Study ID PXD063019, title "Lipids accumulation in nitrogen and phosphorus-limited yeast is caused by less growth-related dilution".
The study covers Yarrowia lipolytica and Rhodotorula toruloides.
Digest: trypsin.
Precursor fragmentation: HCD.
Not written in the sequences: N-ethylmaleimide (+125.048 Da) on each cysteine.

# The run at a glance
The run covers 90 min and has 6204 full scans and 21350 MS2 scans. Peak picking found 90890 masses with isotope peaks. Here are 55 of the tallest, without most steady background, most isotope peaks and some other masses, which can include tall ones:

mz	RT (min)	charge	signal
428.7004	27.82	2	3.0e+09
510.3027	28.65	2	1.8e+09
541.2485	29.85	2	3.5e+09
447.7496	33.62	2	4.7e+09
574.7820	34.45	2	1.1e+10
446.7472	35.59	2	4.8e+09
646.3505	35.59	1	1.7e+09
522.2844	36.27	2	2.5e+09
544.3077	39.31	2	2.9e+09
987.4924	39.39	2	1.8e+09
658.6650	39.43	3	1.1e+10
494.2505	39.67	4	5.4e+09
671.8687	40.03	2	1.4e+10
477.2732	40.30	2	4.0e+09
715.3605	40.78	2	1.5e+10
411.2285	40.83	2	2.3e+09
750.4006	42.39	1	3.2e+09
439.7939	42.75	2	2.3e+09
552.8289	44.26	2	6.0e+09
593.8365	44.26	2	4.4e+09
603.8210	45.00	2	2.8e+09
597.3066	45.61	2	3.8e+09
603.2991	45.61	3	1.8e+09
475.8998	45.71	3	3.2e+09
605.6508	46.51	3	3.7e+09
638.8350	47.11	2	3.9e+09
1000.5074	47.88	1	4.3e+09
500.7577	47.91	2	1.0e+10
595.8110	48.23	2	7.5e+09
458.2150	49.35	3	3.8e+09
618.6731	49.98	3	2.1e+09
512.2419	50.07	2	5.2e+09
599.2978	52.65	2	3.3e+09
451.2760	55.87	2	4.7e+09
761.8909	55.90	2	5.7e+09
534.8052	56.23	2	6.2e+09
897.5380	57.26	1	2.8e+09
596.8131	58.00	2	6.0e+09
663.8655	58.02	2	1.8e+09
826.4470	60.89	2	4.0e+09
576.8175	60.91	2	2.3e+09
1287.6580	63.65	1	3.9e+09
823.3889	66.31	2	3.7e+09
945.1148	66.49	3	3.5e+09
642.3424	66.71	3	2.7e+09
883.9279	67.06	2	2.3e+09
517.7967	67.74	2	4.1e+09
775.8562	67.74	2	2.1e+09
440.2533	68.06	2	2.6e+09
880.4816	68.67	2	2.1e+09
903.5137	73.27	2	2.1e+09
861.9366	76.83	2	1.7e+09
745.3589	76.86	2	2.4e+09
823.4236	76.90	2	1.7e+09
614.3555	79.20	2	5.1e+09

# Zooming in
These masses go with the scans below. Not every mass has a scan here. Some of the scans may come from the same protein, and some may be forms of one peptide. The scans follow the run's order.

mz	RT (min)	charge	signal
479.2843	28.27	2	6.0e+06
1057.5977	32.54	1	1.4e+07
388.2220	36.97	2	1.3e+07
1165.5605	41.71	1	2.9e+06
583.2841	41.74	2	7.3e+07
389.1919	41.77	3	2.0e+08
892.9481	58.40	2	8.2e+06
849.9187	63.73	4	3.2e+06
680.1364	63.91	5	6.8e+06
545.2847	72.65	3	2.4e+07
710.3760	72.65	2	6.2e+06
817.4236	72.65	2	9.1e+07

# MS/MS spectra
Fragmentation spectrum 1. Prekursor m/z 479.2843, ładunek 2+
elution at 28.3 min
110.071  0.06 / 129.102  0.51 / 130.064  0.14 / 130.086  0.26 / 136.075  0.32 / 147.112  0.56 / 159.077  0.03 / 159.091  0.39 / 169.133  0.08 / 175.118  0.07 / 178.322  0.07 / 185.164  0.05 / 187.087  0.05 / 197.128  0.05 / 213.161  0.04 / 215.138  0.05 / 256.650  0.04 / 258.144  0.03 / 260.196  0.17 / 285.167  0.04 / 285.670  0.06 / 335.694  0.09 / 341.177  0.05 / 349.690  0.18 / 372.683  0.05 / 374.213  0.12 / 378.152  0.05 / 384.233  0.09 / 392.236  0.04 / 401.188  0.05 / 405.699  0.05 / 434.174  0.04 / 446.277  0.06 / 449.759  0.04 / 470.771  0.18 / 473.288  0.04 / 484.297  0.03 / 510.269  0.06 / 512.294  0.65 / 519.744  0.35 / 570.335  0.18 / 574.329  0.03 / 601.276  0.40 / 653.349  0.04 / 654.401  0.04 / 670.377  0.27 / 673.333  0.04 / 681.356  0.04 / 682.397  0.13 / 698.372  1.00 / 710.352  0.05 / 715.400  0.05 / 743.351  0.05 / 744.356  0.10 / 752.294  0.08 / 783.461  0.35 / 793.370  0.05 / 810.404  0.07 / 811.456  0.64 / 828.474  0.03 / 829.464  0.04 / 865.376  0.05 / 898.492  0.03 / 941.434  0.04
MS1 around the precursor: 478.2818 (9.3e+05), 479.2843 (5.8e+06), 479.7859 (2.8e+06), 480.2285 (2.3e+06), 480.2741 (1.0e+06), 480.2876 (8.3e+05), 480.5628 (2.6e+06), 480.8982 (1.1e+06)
Interpreted peaks: y(1)-H2O (129.102), y(1)-NH3 (130.086), y(1) (147.112), imm W (159.091), b(4)²⁺ (256.650), y(2) (260.196), b(2) (285.167), b(5)-NH3²⁺ (341.177), b(5)²⁺ (349.690), b(3) (384.233), y(3) (446.277), p-NH3²⁺ (470.771), a(4) (484.297), b(4) (512.294), y(4) (574.329), a(5) (670.377), b(5) (698.372), a(6) (783.461), b(6) (811.456)
Possible peptides:
#1 RQVQWIK: 0.70

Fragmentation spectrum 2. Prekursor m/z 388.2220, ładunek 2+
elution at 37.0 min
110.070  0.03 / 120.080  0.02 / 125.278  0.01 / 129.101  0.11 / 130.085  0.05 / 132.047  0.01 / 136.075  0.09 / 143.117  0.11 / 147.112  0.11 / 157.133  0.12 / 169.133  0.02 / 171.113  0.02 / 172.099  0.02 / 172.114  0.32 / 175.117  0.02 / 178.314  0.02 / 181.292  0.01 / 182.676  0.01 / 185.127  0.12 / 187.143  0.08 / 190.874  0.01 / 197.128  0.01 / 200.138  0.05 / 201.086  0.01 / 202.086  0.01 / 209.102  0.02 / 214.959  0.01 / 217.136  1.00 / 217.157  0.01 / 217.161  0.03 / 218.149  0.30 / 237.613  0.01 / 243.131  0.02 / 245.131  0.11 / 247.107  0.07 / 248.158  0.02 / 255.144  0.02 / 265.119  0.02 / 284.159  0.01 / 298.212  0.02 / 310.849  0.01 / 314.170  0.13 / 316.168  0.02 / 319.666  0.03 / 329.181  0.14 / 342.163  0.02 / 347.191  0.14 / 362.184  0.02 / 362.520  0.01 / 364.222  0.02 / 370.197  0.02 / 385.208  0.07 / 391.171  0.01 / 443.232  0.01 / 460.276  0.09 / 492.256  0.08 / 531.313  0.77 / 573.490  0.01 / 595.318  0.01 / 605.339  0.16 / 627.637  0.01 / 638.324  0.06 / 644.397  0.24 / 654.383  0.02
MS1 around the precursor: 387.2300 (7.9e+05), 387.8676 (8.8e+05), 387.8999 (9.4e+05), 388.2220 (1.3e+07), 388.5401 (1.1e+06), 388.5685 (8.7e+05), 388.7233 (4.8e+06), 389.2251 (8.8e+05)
Interpreted peaks: y(1)-H2O (129.101), y(1)-NH3 (130.085), y(1) (147.112), int. IA-CO (157.133), int. IA (185.127), y(2)-H2O (200.138), int. EA (201.086), a(2) (217.136), y(2) (218.149), int. IE (243.131), b(2) (245.131), int. IAI (298.212), int. AIE (314.170), b(3) (316.168), y(3)-H2O (329.181), y(3) (347.191), int. AIEA (385.208), y(4) (460.276), y(5) (531.313), y(6) (644.397)
Possible peptides:
#1 MIAIEAK: 0.99

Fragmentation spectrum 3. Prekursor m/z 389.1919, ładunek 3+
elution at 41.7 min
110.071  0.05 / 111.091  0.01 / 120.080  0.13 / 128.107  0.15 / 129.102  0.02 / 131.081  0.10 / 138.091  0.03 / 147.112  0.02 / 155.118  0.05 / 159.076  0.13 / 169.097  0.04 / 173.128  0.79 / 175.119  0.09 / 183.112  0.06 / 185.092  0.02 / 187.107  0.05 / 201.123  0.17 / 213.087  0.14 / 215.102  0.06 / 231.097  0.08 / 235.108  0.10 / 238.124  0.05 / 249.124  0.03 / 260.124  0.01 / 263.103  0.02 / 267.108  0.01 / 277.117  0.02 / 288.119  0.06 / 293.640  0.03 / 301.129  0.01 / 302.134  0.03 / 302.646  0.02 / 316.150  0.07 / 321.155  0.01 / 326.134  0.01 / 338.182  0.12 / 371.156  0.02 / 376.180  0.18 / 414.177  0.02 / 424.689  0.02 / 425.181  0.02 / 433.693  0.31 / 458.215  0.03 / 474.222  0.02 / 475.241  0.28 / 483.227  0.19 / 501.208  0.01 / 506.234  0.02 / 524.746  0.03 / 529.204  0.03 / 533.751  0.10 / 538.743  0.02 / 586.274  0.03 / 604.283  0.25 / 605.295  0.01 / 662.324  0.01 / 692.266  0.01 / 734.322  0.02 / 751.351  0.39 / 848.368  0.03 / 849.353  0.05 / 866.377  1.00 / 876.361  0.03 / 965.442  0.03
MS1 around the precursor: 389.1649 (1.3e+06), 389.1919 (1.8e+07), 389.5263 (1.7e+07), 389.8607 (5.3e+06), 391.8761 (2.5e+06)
Interpreted peaks: imm H (110.071), imm F (120.080), a(2) (173.128), y(1) (175.119), b(2)-H2O (183.112), int. VD-CO (187.107), b(2) (201.123), int. VD (215.102), int. DF-CO (235.108), y(3)²⁺ (238.124), int. FE-CO (249.124), int. DF (263.103), int. EH (267.108), int. FE (277.117), y(4)-H2O²⁺ (293.640), int. HY (301.129), y(4)²⁺ (302.646), int. TVD (316.150), y(2)-NH3 (321.155), y(2) (338.182), y(5)²⁺ (376.180), int. FEH (414.177), y(6)-H2O²⁺ (424.689), y(6)-NH3²⁺ (425.181), y(6)²⁺ (433.693), y(3)-NH3 (458.215), y(7)-H2O²⁺ (474.222), y(3) (475.241), y(7)²⁺ (483.227), y(8)-H2O²⁺ (524.746), int. DFEH (529.204), y(8)²⁺ (533.751), y(4)-H2O (586.274), y(4) (604.283), y(5)-NH3 (734.322), y(5) (751.351), y(6)-H2O (848.368), y(6)-NH3 (849.353), y(6) (866.377), y(7) (965.442)
Possible peptides:
#1 VTVDFEHYR: 0.99

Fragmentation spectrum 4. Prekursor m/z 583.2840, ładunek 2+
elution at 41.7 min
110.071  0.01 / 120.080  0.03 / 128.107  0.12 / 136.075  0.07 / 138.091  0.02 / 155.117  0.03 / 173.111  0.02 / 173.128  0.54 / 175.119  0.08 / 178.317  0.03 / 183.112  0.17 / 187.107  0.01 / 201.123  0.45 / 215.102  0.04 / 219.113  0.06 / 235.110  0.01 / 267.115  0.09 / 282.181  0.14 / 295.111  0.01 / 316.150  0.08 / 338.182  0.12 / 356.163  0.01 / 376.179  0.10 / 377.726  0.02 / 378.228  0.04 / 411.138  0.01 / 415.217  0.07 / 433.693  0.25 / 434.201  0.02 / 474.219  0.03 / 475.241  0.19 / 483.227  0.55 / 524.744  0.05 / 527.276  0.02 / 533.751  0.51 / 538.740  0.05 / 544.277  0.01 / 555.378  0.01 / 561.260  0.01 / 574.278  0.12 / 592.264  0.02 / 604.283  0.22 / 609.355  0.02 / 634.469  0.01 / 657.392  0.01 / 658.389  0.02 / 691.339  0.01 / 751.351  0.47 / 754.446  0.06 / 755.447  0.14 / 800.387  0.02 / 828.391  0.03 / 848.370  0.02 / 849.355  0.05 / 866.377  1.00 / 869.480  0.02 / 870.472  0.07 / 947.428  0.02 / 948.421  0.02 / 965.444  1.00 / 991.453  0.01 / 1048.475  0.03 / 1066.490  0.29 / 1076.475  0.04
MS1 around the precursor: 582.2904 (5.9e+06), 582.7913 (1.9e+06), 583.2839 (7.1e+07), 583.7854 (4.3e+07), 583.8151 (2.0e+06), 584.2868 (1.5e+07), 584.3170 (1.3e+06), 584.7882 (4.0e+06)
Same neutral mass as scan 3, at another charge and at about the same time. The peaks in common include scan 3's y(4), y(5), y(5)²⁺, y(6), y(6)²⁺, y(7), y(7)²⁺ and y(8)²⁺.
Interpreted peaks: imm H (110.071), imm F (120.080), imm Y (136.075), a(2) (173.128), y(1) (175.119), b(2)-H2O (183.112), int. VD-CO (187.107), b(2) (201.123), int. VD (215.102), b(3)-H2O (282.181), int. TVD (316.150), y(2) (338.182), y(5)²⁺ (376.179), b(4) (415.217), y(6)²⁺ (433.693), y(7)-H2O²⁺ (474.219), y(3) (475.241), y(7)²⁺ (483.227), y(8)-H2O²⁺ (524.744), y(8)²⁺ (533.751), b(5)-H2O (544.277), p-H2O²⁺ (574.278), y(4) (604.283), y(5) (751.351), b(7) (828.391), y(6)-H2O (848.370), y(6)-NH3 (849.355), y(6) (866.377), y(7)-H2O (947.428), y(7)-NH3 (948.421), y(7) (965.444), b(8) (991.453), y(8)-H2O (1048.475), y(8) (1066.490)
Possible peptides:
#1 VTVDFEHYR: 0.99

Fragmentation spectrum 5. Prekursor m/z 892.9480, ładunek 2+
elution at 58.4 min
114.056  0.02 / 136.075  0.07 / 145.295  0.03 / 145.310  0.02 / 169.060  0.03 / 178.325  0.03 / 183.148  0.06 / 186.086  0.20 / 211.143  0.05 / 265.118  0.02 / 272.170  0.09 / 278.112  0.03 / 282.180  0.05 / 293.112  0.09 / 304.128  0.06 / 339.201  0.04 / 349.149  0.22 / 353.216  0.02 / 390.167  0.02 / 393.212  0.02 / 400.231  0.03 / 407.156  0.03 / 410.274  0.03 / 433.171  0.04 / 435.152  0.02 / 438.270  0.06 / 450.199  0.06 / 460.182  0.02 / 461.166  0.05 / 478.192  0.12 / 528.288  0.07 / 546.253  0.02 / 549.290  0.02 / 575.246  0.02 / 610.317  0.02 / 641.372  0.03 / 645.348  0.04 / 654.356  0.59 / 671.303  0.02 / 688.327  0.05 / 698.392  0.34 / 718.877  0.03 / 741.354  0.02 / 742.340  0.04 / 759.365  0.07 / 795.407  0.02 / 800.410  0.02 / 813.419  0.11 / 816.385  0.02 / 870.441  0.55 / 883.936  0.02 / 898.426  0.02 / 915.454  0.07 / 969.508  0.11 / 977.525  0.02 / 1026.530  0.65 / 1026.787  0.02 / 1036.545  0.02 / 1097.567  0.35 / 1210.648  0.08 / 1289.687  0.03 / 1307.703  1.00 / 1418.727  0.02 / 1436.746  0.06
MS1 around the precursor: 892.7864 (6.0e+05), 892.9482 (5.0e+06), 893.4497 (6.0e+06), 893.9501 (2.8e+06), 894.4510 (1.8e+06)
Interpreted peaks: imm Y (136.075), b(2)-NH3 (169.060), int. PL-CO (183.148), b(2) (186.086), int. PL (211.143), int. YE-CO (265.118), y(2) (272.170), int. NY (278.112), int. PLA (282.180), int. YE (293.112), int. PLAG (339.201), b(3) (349.149), int. YEP (390.167), y(3) (400.231), int. NYE (407.156), int. PLAGV (438.270), a(4) (450.199), b(4)-H2O (460.182), b(4)-NH3 (461.166), b(4) (478.192), y(5) (528.288), y(12)²⁺ (549.290), b(5) (575.246), y(6) (641.372), y(14)²⁺ (654.356), b(6)-NH3 (671.303), b(6) (688.327), y(7) (698.392), y(15)²⁺ (718.877), b(7)-H2O (741.354), b(7)-NH3 (742.340), b(7) (759.365), y(16)²⁺ (800.410), y(8) (813.419), b(8) (816.385), y(9) (870.441), p-H2O²⁺ (883.936), b(9)-NH3 (898.426), b(9) (915.454), y(10) (969.508), y(11) (1026.530), y(12) (1097.567), y(13) (1210.648), y(14) (1307.703), y(15)-H2O (1418.727), y(15) (1436.746)
Possible peptides:
#1 ANYEPLAGVGN(deam)GLGAQPR: 0.99

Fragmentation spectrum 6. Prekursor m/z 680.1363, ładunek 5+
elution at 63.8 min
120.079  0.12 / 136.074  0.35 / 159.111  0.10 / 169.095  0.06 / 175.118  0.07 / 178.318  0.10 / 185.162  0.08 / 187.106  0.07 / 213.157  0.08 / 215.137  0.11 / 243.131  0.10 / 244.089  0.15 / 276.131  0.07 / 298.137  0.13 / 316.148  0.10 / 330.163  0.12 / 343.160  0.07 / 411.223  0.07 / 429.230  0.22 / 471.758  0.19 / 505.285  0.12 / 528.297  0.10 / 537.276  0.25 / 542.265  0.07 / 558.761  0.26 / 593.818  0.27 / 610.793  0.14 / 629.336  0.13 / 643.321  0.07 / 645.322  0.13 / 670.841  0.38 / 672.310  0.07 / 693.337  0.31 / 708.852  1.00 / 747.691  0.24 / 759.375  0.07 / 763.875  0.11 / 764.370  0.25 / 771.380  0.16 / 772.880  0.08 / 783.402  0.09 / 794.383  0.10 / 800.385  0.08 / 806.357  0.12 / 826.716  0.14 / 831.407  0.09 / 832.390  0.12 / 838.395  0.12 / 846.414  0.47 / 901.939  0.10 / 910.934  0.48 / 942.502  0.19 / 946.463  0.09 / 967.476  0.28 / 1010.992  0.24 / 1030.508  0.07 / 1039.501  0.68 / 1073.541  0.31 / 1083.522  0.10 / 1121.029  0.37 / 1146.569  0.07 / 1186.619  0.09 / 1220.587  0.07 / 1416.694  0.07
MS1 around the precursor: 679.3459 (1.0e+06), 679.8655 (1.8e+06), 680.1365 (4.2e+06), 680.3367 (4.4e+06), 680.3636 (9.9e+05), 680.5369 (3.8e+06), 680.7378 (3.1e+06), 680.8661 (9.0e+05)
Interpreted peaks: imm F (120.079), imm Y (136.074), a(2) (159.111), b(2)-H2O (169.095), y(1) (175.118), int. LV-CO (185.162), b(2) (187.106), int. LV (213.157), int. TI (215.137), int. EL (243.131), int. DQ (244.089), int. FQ (276.131), b(3)-H2O (298.137), b(3) (316.148), int. SEL (330.163), int. VDQ (343.160), b(4)-H2O (411.223), b(4) (429.230), b(5) (528.297), y(8)²⁺ (542.265), y(9)²⁺ (610.793), b(6) (643.321), y(15)³⁺ (645.322), y(17)³⁺ (693.337), y(11)²⁺ (708.852), y(18)³⁺ (747.691), y(12)-H2O²⁺ (763.875), y(12)-NH3²⁺ (764.370), b(7) (771.380), y(12)²⁺ (772.880), y(6) (783.402), y(20)³⁺ (800.385), y(21)³⁺ (838.395), y(13)²⁺ (846.414), y(14)²⁺ (910.934), y(7) (946.463), y(15)²⁺ (967.476), y(16)²⁺ (1010.992), y(17)²⁺ (1039.501), y(8) (1083.522), y(18)²⁺ (1121.029), y(9) (1220.587), y(11) (1416.694)
Possible peptides:
#1 VSELVDQINGTYGSLEFQPVHHYHQTIER: 0.99

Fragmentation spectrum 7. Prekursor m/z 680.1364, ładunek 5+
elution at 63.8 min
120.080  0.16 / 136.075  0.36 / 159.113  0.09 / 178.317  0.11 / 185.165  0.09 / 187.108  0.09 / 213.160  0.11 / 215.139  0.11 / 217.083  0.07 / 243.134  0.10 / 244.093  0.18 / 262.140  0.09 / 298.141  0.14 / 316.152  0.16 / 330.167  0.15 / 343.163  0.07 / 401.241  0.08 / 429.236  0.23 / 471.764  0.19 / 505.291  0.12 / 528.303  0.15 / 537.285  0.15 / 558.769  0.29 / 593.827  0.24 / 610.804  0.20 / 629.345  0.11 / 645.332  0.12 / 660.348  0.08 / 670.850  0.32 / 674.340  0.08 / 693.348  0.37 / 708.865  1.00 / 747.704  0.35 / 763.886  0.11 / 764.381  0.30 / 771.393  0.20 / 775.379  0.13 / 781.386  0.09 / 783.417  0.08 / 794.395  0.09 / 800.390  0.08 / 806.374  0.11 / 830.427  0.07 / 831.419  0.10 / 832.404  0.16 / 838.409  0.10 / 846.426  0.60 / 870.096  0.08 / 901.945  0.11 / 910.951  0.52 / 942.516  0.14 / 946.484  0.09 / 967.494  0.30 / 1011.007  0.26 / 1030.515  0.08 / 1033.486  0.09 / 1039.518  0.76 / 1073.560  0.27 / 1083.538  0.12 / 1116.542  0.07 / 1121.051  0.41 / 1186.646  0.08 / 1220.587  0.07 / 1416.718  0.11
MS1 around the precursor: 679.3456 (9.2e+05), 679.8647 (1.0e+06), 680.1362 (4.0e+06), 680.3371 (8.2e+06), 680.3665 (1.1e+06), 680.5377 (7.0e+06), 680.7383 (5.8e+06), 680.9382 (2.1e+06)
Same precursor as scan 6 and at about the same time. Shared peaks include scan 6's y(15)³⁺, y(16)²⁺, y(17)²⁺, y(17)³⁺, y(18)²⁺, y(18)³⁺, y(20)³⁺ and y(21)³⁺.
Interpreted peaks: imm F (120.080), imm Y (136.075), a(2) (159.113), int. LV-CO (185.165), b(2) (187.108), int. LV (213.160), int. TI (215.139), int. SE (217.083), int. EL (243.134), int. DQ (244.093), b(3)-H2O (298.141), b(3) (316.152), int. SEL (330.167), int. VDQ (343.163), a(4) (401.241), b(4) (429.236), b(5) (528.303), y(9)²⁺ (610.804), y(15)³⁺ (645.332), y(16)³⁺ (674.340), y(17)³⁺ (693.348), y(11)²⁺ (708.865), y(18)³⁺ (747.704), y(12)-H2O²⁺ (763.886), y(12)-NH3²⁺ (764.381), b(7) (771.393), y(19)³⁺ (781.386), y(6) (783.417), y(20)³⁺ (800.390), y(21)³⁺ (838.409), y(13)²⁺ (846.426), y(14)-H2O²⁺ (901.945), y(14)²⁺ (910.951), y(7) (946.484), y(15)²⁺ (967.494), y(16)²⁺ (1011.007), y(17)-H2O²⁺ (1030.515), y(17)²⁺ (1039.518), y(8) (1083.538), y(18)²⁺ (1121.051), y(9) (1220.587), y(11) (1416.718)
Possible peptides:
#1 VSELVDQINGTYGSLEFQPVHHYHQTIER: 0.99

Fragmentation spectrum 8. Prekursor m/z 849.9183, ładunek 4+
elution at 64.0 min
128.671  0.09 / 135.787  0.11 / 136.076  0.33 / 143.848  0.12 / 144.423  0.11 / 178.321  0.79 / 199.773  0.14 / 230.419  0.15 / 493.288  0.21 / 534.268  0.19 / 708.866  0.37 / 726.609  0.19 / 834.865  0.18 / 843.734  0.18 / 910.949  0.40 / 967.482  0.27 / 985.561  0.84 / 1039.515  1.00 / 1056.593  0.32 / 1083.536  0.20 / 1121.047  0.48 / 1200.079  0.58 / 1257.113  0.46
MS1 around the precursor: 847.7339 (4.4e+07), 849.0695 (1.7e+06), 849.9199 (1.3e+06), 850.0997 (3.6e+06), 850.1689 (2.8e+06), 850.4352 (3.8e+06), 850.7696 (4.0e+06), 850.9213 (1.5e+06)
Same neutral mass as scan 6, in a different charge state and at about the same time. The peaks in common include that scan's y(8), y(11)²⁺, y(14)²⁺, y(15)²⁺, y(17)²⁺ and y(18)²⁺.
Interpreted peaks: imm Y (136.076), y(11)²⁺ (708.866), y(14)²⁺ (910.949), y(15)²⁺ (967.482), y(17)²⁺ (1039.515), y(8) (1083.536), y(18)²⁺ (1121.047), y(20)²⁺ (1200.079), y(21)²⁺ (1257.113)
Possible peptides:
#1 VSELVDQINGTYGSLEFQPVHHYHQTIER: 0.90

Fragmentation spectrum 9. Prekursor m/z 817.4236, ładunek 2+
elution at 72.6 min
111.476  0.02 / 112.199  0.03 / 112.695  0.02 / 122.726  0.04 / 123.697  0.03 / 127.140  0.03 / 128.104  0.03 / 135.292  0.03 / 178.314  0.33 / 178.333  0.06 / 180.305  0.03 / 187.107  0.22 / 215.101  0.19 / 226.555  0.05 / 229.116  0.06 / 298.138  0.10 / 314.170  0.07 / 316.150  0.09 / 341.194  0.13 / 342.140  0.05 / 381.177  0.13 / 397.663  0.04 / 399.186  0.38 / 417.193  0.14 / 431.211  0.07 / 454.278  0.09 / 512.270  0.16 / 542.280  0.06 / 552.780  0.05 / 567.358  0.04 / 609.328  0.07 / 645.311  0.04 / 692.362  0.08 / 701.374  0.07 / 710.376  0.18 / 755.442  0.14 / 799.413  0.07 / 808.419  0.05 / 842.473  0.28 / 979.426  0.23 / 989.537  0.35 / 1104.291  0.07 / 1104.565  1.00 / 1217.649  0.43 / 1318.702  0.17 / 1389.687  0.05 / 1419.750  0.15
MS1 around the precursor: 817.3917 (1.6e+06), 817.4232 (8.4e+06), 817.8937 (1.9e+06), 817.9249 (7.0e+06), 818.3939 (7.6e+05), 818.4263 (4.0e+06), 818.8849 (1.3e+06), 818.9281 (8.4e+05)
Interpreted peaks: a(2) (187.107), b(2) (215.101), int. ID (229.116), b(3)-H2O (298.138), b(3) (316.150), y(3) (341.194), b(4)-H2O (399.186), b(4) (417.193), int. TTID (431.211), y(4) (454.278), b(5)-H2O (512.270), y(10)²⁺ (552.780), y(5) (567.358), y(11)²⁺ (609.328), b(6) (645.311), y(13)-H2O²⁺ (701.374), y(13)²⁺ (710.376), y(7) (755.442), p-H2O²⁺ (808.419), y(8) (842.473), y(9) (989.537), y(10) (1104.565), y(11) (1217.649), y(12) (1318.702), y(13) (1419.750)
Possible peptides:
#1 DVTTIDFSSTILGHK: 0.99

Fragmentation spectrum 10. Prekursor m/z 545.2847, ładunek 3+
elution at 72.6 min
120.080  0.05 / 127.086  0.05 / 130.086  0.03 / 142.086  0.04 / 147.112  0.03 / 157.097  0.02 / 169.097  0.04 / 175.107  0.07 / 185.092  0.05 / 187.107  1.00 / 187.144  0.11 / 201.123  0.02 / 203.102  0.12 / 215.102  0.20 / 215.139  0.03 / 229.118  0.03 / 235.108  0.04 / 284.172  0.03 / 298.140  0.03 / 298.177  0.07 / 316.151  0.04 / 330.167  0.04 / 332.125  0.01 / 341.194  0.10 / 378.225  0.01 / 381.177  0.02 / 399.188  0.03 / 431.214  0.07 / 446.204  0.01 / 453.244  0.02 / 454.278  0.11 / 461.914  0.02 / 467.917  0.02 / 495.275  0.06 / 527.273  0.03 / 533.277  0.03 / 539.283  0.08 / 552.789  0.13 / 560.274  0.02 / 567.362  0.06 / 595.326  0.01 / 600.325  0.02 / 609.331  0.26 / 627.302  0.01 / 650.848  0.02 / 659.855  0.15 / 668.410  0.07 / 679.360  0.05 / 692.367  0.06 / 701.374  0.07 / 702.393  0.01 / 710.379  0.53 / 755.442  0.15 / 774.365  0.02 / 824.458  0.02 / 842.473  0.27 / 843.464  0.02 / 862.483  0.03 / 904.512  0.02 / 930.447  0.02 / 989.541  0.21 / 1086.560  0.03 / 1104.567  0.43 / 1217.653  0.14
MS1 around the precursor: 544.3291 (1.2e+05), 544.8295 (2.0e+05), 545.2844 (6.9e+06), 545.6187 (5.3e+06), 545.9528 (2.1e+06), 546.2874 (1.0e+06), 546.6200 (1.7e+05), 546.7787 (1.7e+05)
Same neutral mass as scan 9, in a different charge state and at about the same time. Shared peaks include scan 9's y(7), y(8), y(9), y(10), y(10)²⁺, y(11), y(11)²⁺ and y(13)²⁺.
Interpreted peaks: imm F (120.080), y(1)-NH3 (130.086), y(1) (147.112), int. TT-CO (175.107), int. TT-H2O (185.092), a(2) (187.107), int. TI-CO (187.144), int. VT (201.123), int. TT (203.102), b(2) (215.102), int. TI (215.139), int. ID (229.118), int. FS (235.108), y(2) (284.172), b(3)-H2O (298.140), b(3) (316.151), int. TID (330.167), y(3) (341.194), y(7)²⁺ (378.225), b(4)-H2O (399.188), int. TTID (431.214), y(4) (454.278), y(9)²⁺ (495.275), p-H2O³⁺ (539.283), y(10)²⁺ (552.789), y(5) (567.362), y(11)-H2O²⁺ (600.325), y(11)²⁺ (609.331), b(6)-H2O (627.302), y(12)-H2O²⁺ (650.848), y(12)²⁺ (659.855), y(6) (668.410), y(13)-H2O²⁺ (701.374), y(13)²⁺ (710.379), y(7) (755.442), b(7)-H2O (774.365), y(8)-H2O (824.458), y(8) (842.473), y(9) (989.541), y(10)-H2O (1086.560), y(10) (1104.567), y(11) (1217.653)
Possible peptides:
#1 DVTTIDFSSTILGHK: 0.99

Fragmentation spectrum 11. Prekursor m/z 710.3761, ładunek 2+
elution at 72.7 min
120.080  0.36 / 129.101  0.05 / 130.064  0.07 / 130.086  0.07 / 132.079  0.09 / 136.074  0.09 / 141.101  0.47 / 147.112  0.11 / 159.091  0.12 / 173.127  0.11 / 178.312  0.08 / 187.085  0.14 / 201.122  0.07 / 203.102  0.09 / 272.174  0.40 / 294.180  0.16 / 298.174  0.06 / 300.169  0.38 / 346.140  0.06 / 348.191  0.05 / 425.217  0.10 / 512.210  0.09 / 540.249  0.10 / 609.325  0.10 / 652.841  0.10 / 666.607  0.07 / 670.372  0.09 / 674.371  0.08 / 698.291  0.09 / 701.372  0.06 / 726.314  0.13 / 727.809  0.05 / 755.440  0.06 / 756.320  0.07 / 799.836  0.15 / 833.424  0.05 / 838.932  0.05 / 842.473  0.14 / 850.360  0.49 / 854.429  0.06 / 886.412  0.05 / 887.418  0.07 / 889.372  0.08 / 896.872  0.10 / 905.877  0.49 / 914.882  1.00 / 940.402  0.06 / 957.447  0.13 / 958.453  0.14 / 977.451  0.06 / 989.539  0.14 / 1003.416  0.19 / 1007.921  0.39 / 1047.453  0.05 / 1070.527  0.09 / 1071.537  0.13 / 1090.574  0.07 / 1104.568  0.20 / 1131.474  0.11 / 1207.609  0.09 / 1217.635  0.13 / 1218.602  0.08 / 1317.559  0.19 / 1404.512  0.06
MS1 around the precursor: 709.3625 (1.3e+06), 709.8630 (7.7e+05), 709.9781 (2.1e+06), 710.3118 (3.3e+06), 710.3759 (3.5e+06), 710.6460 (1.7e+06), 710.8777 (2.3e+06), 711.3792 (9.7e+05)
Against scan 10, the neutral mass is about 214.09 Da lighter. The two peak together, so the shorter may have broken off the longer in the ion source. The peaks in common include scan 10's y(1), y(7), y(8), y(9), y(10), y(11) and y(11)²⁺.
Interpreted peaks: imm F (120.080), y(1)-H2O (129.101), y(1)-NH3 (130.086), y(1) (147.112), b(2) (203.102), b(3)-H2O (298.174), y(11)²⁺ (609.325), p-H2O²⁺ (701.372), y(7) (755.440), y(8) (842.473), y(9) (989.539), y(10) (1104.568), y(11) (1217.635)
Possible peptides:
#1 TTIDFSSTILGHK: 0.95

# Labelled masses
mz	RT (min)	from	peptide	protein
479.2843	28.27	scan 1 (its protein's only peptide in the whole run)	RQVQWIK (uncertain)	tRNA dimethylallyltransferase (A0A0K3CVM4), if the peptide is right (rests on one peptide)
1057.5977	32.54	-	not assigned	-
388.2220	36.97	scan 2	MIAIEAK	FGENESH: predicted gene_2.115 protein (A0A0K3C992)
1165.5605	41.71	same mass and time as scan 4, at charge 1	VTVDFEHYR	ATP synthase subunit d, mitochondrial (A0A2T0A9B8)
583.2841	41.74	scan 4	VTVDFEHYR	ATP synthase subunit d, mitochondrial (A0A2T0A9B8)
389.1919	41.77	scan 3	VTVDFEHYR	ATP synthase subunit d, mitochondrial (A0A2T0A9B8)
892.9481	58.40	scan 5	ANYEPLAGVGN(deam)GLGAQPR	L-lactate dehydrogenase (cytochrome) (A0A2T0A3V8)
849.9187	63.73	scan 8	VSELVDQINGTYGSLEFQPVHHYHQTIER	FGENESH: predicted gene_2.115 protein (A0A0K3C992)
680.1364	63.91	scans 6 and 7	VSELVDQINGTYGSLEFQPVHHYHQTIER	FGENESH: predicted gene_2.115 protein (A0A0K3C992)
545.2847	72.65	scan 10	DVTTIDFSSTILGHK	L-lactate dehydrogenase (cytochrome) (A0A2T0A3V8)
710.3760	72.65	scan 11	TTIDFSSTILGHK	L-lactate dehydrogenase (cytochrome) (A0A2T0A3V8)
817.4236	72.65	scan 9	DVTTIDFSSTILGHK	L-lactate dehydrogenase (cytochrome) (A0A2T0A3V8)

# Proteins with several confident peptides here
- Scans 2, 6, 7 and 8: 2 peptides of FGENESH: predicted gene_2.115 protein (FGENESH: predicted gene_2.115, A0A0K3C992). These scans cover residues 552-580 and 983-989 of its 1024 residues.
- Scans 5, 9, 10 and 11: 3 peptides of L-lactate dehydrogenase (cytochrome) (AAT19DRAFT_16607, A0A2T0A3V8). These scans cover residues 166-180 and 488-505 of its 515 residues.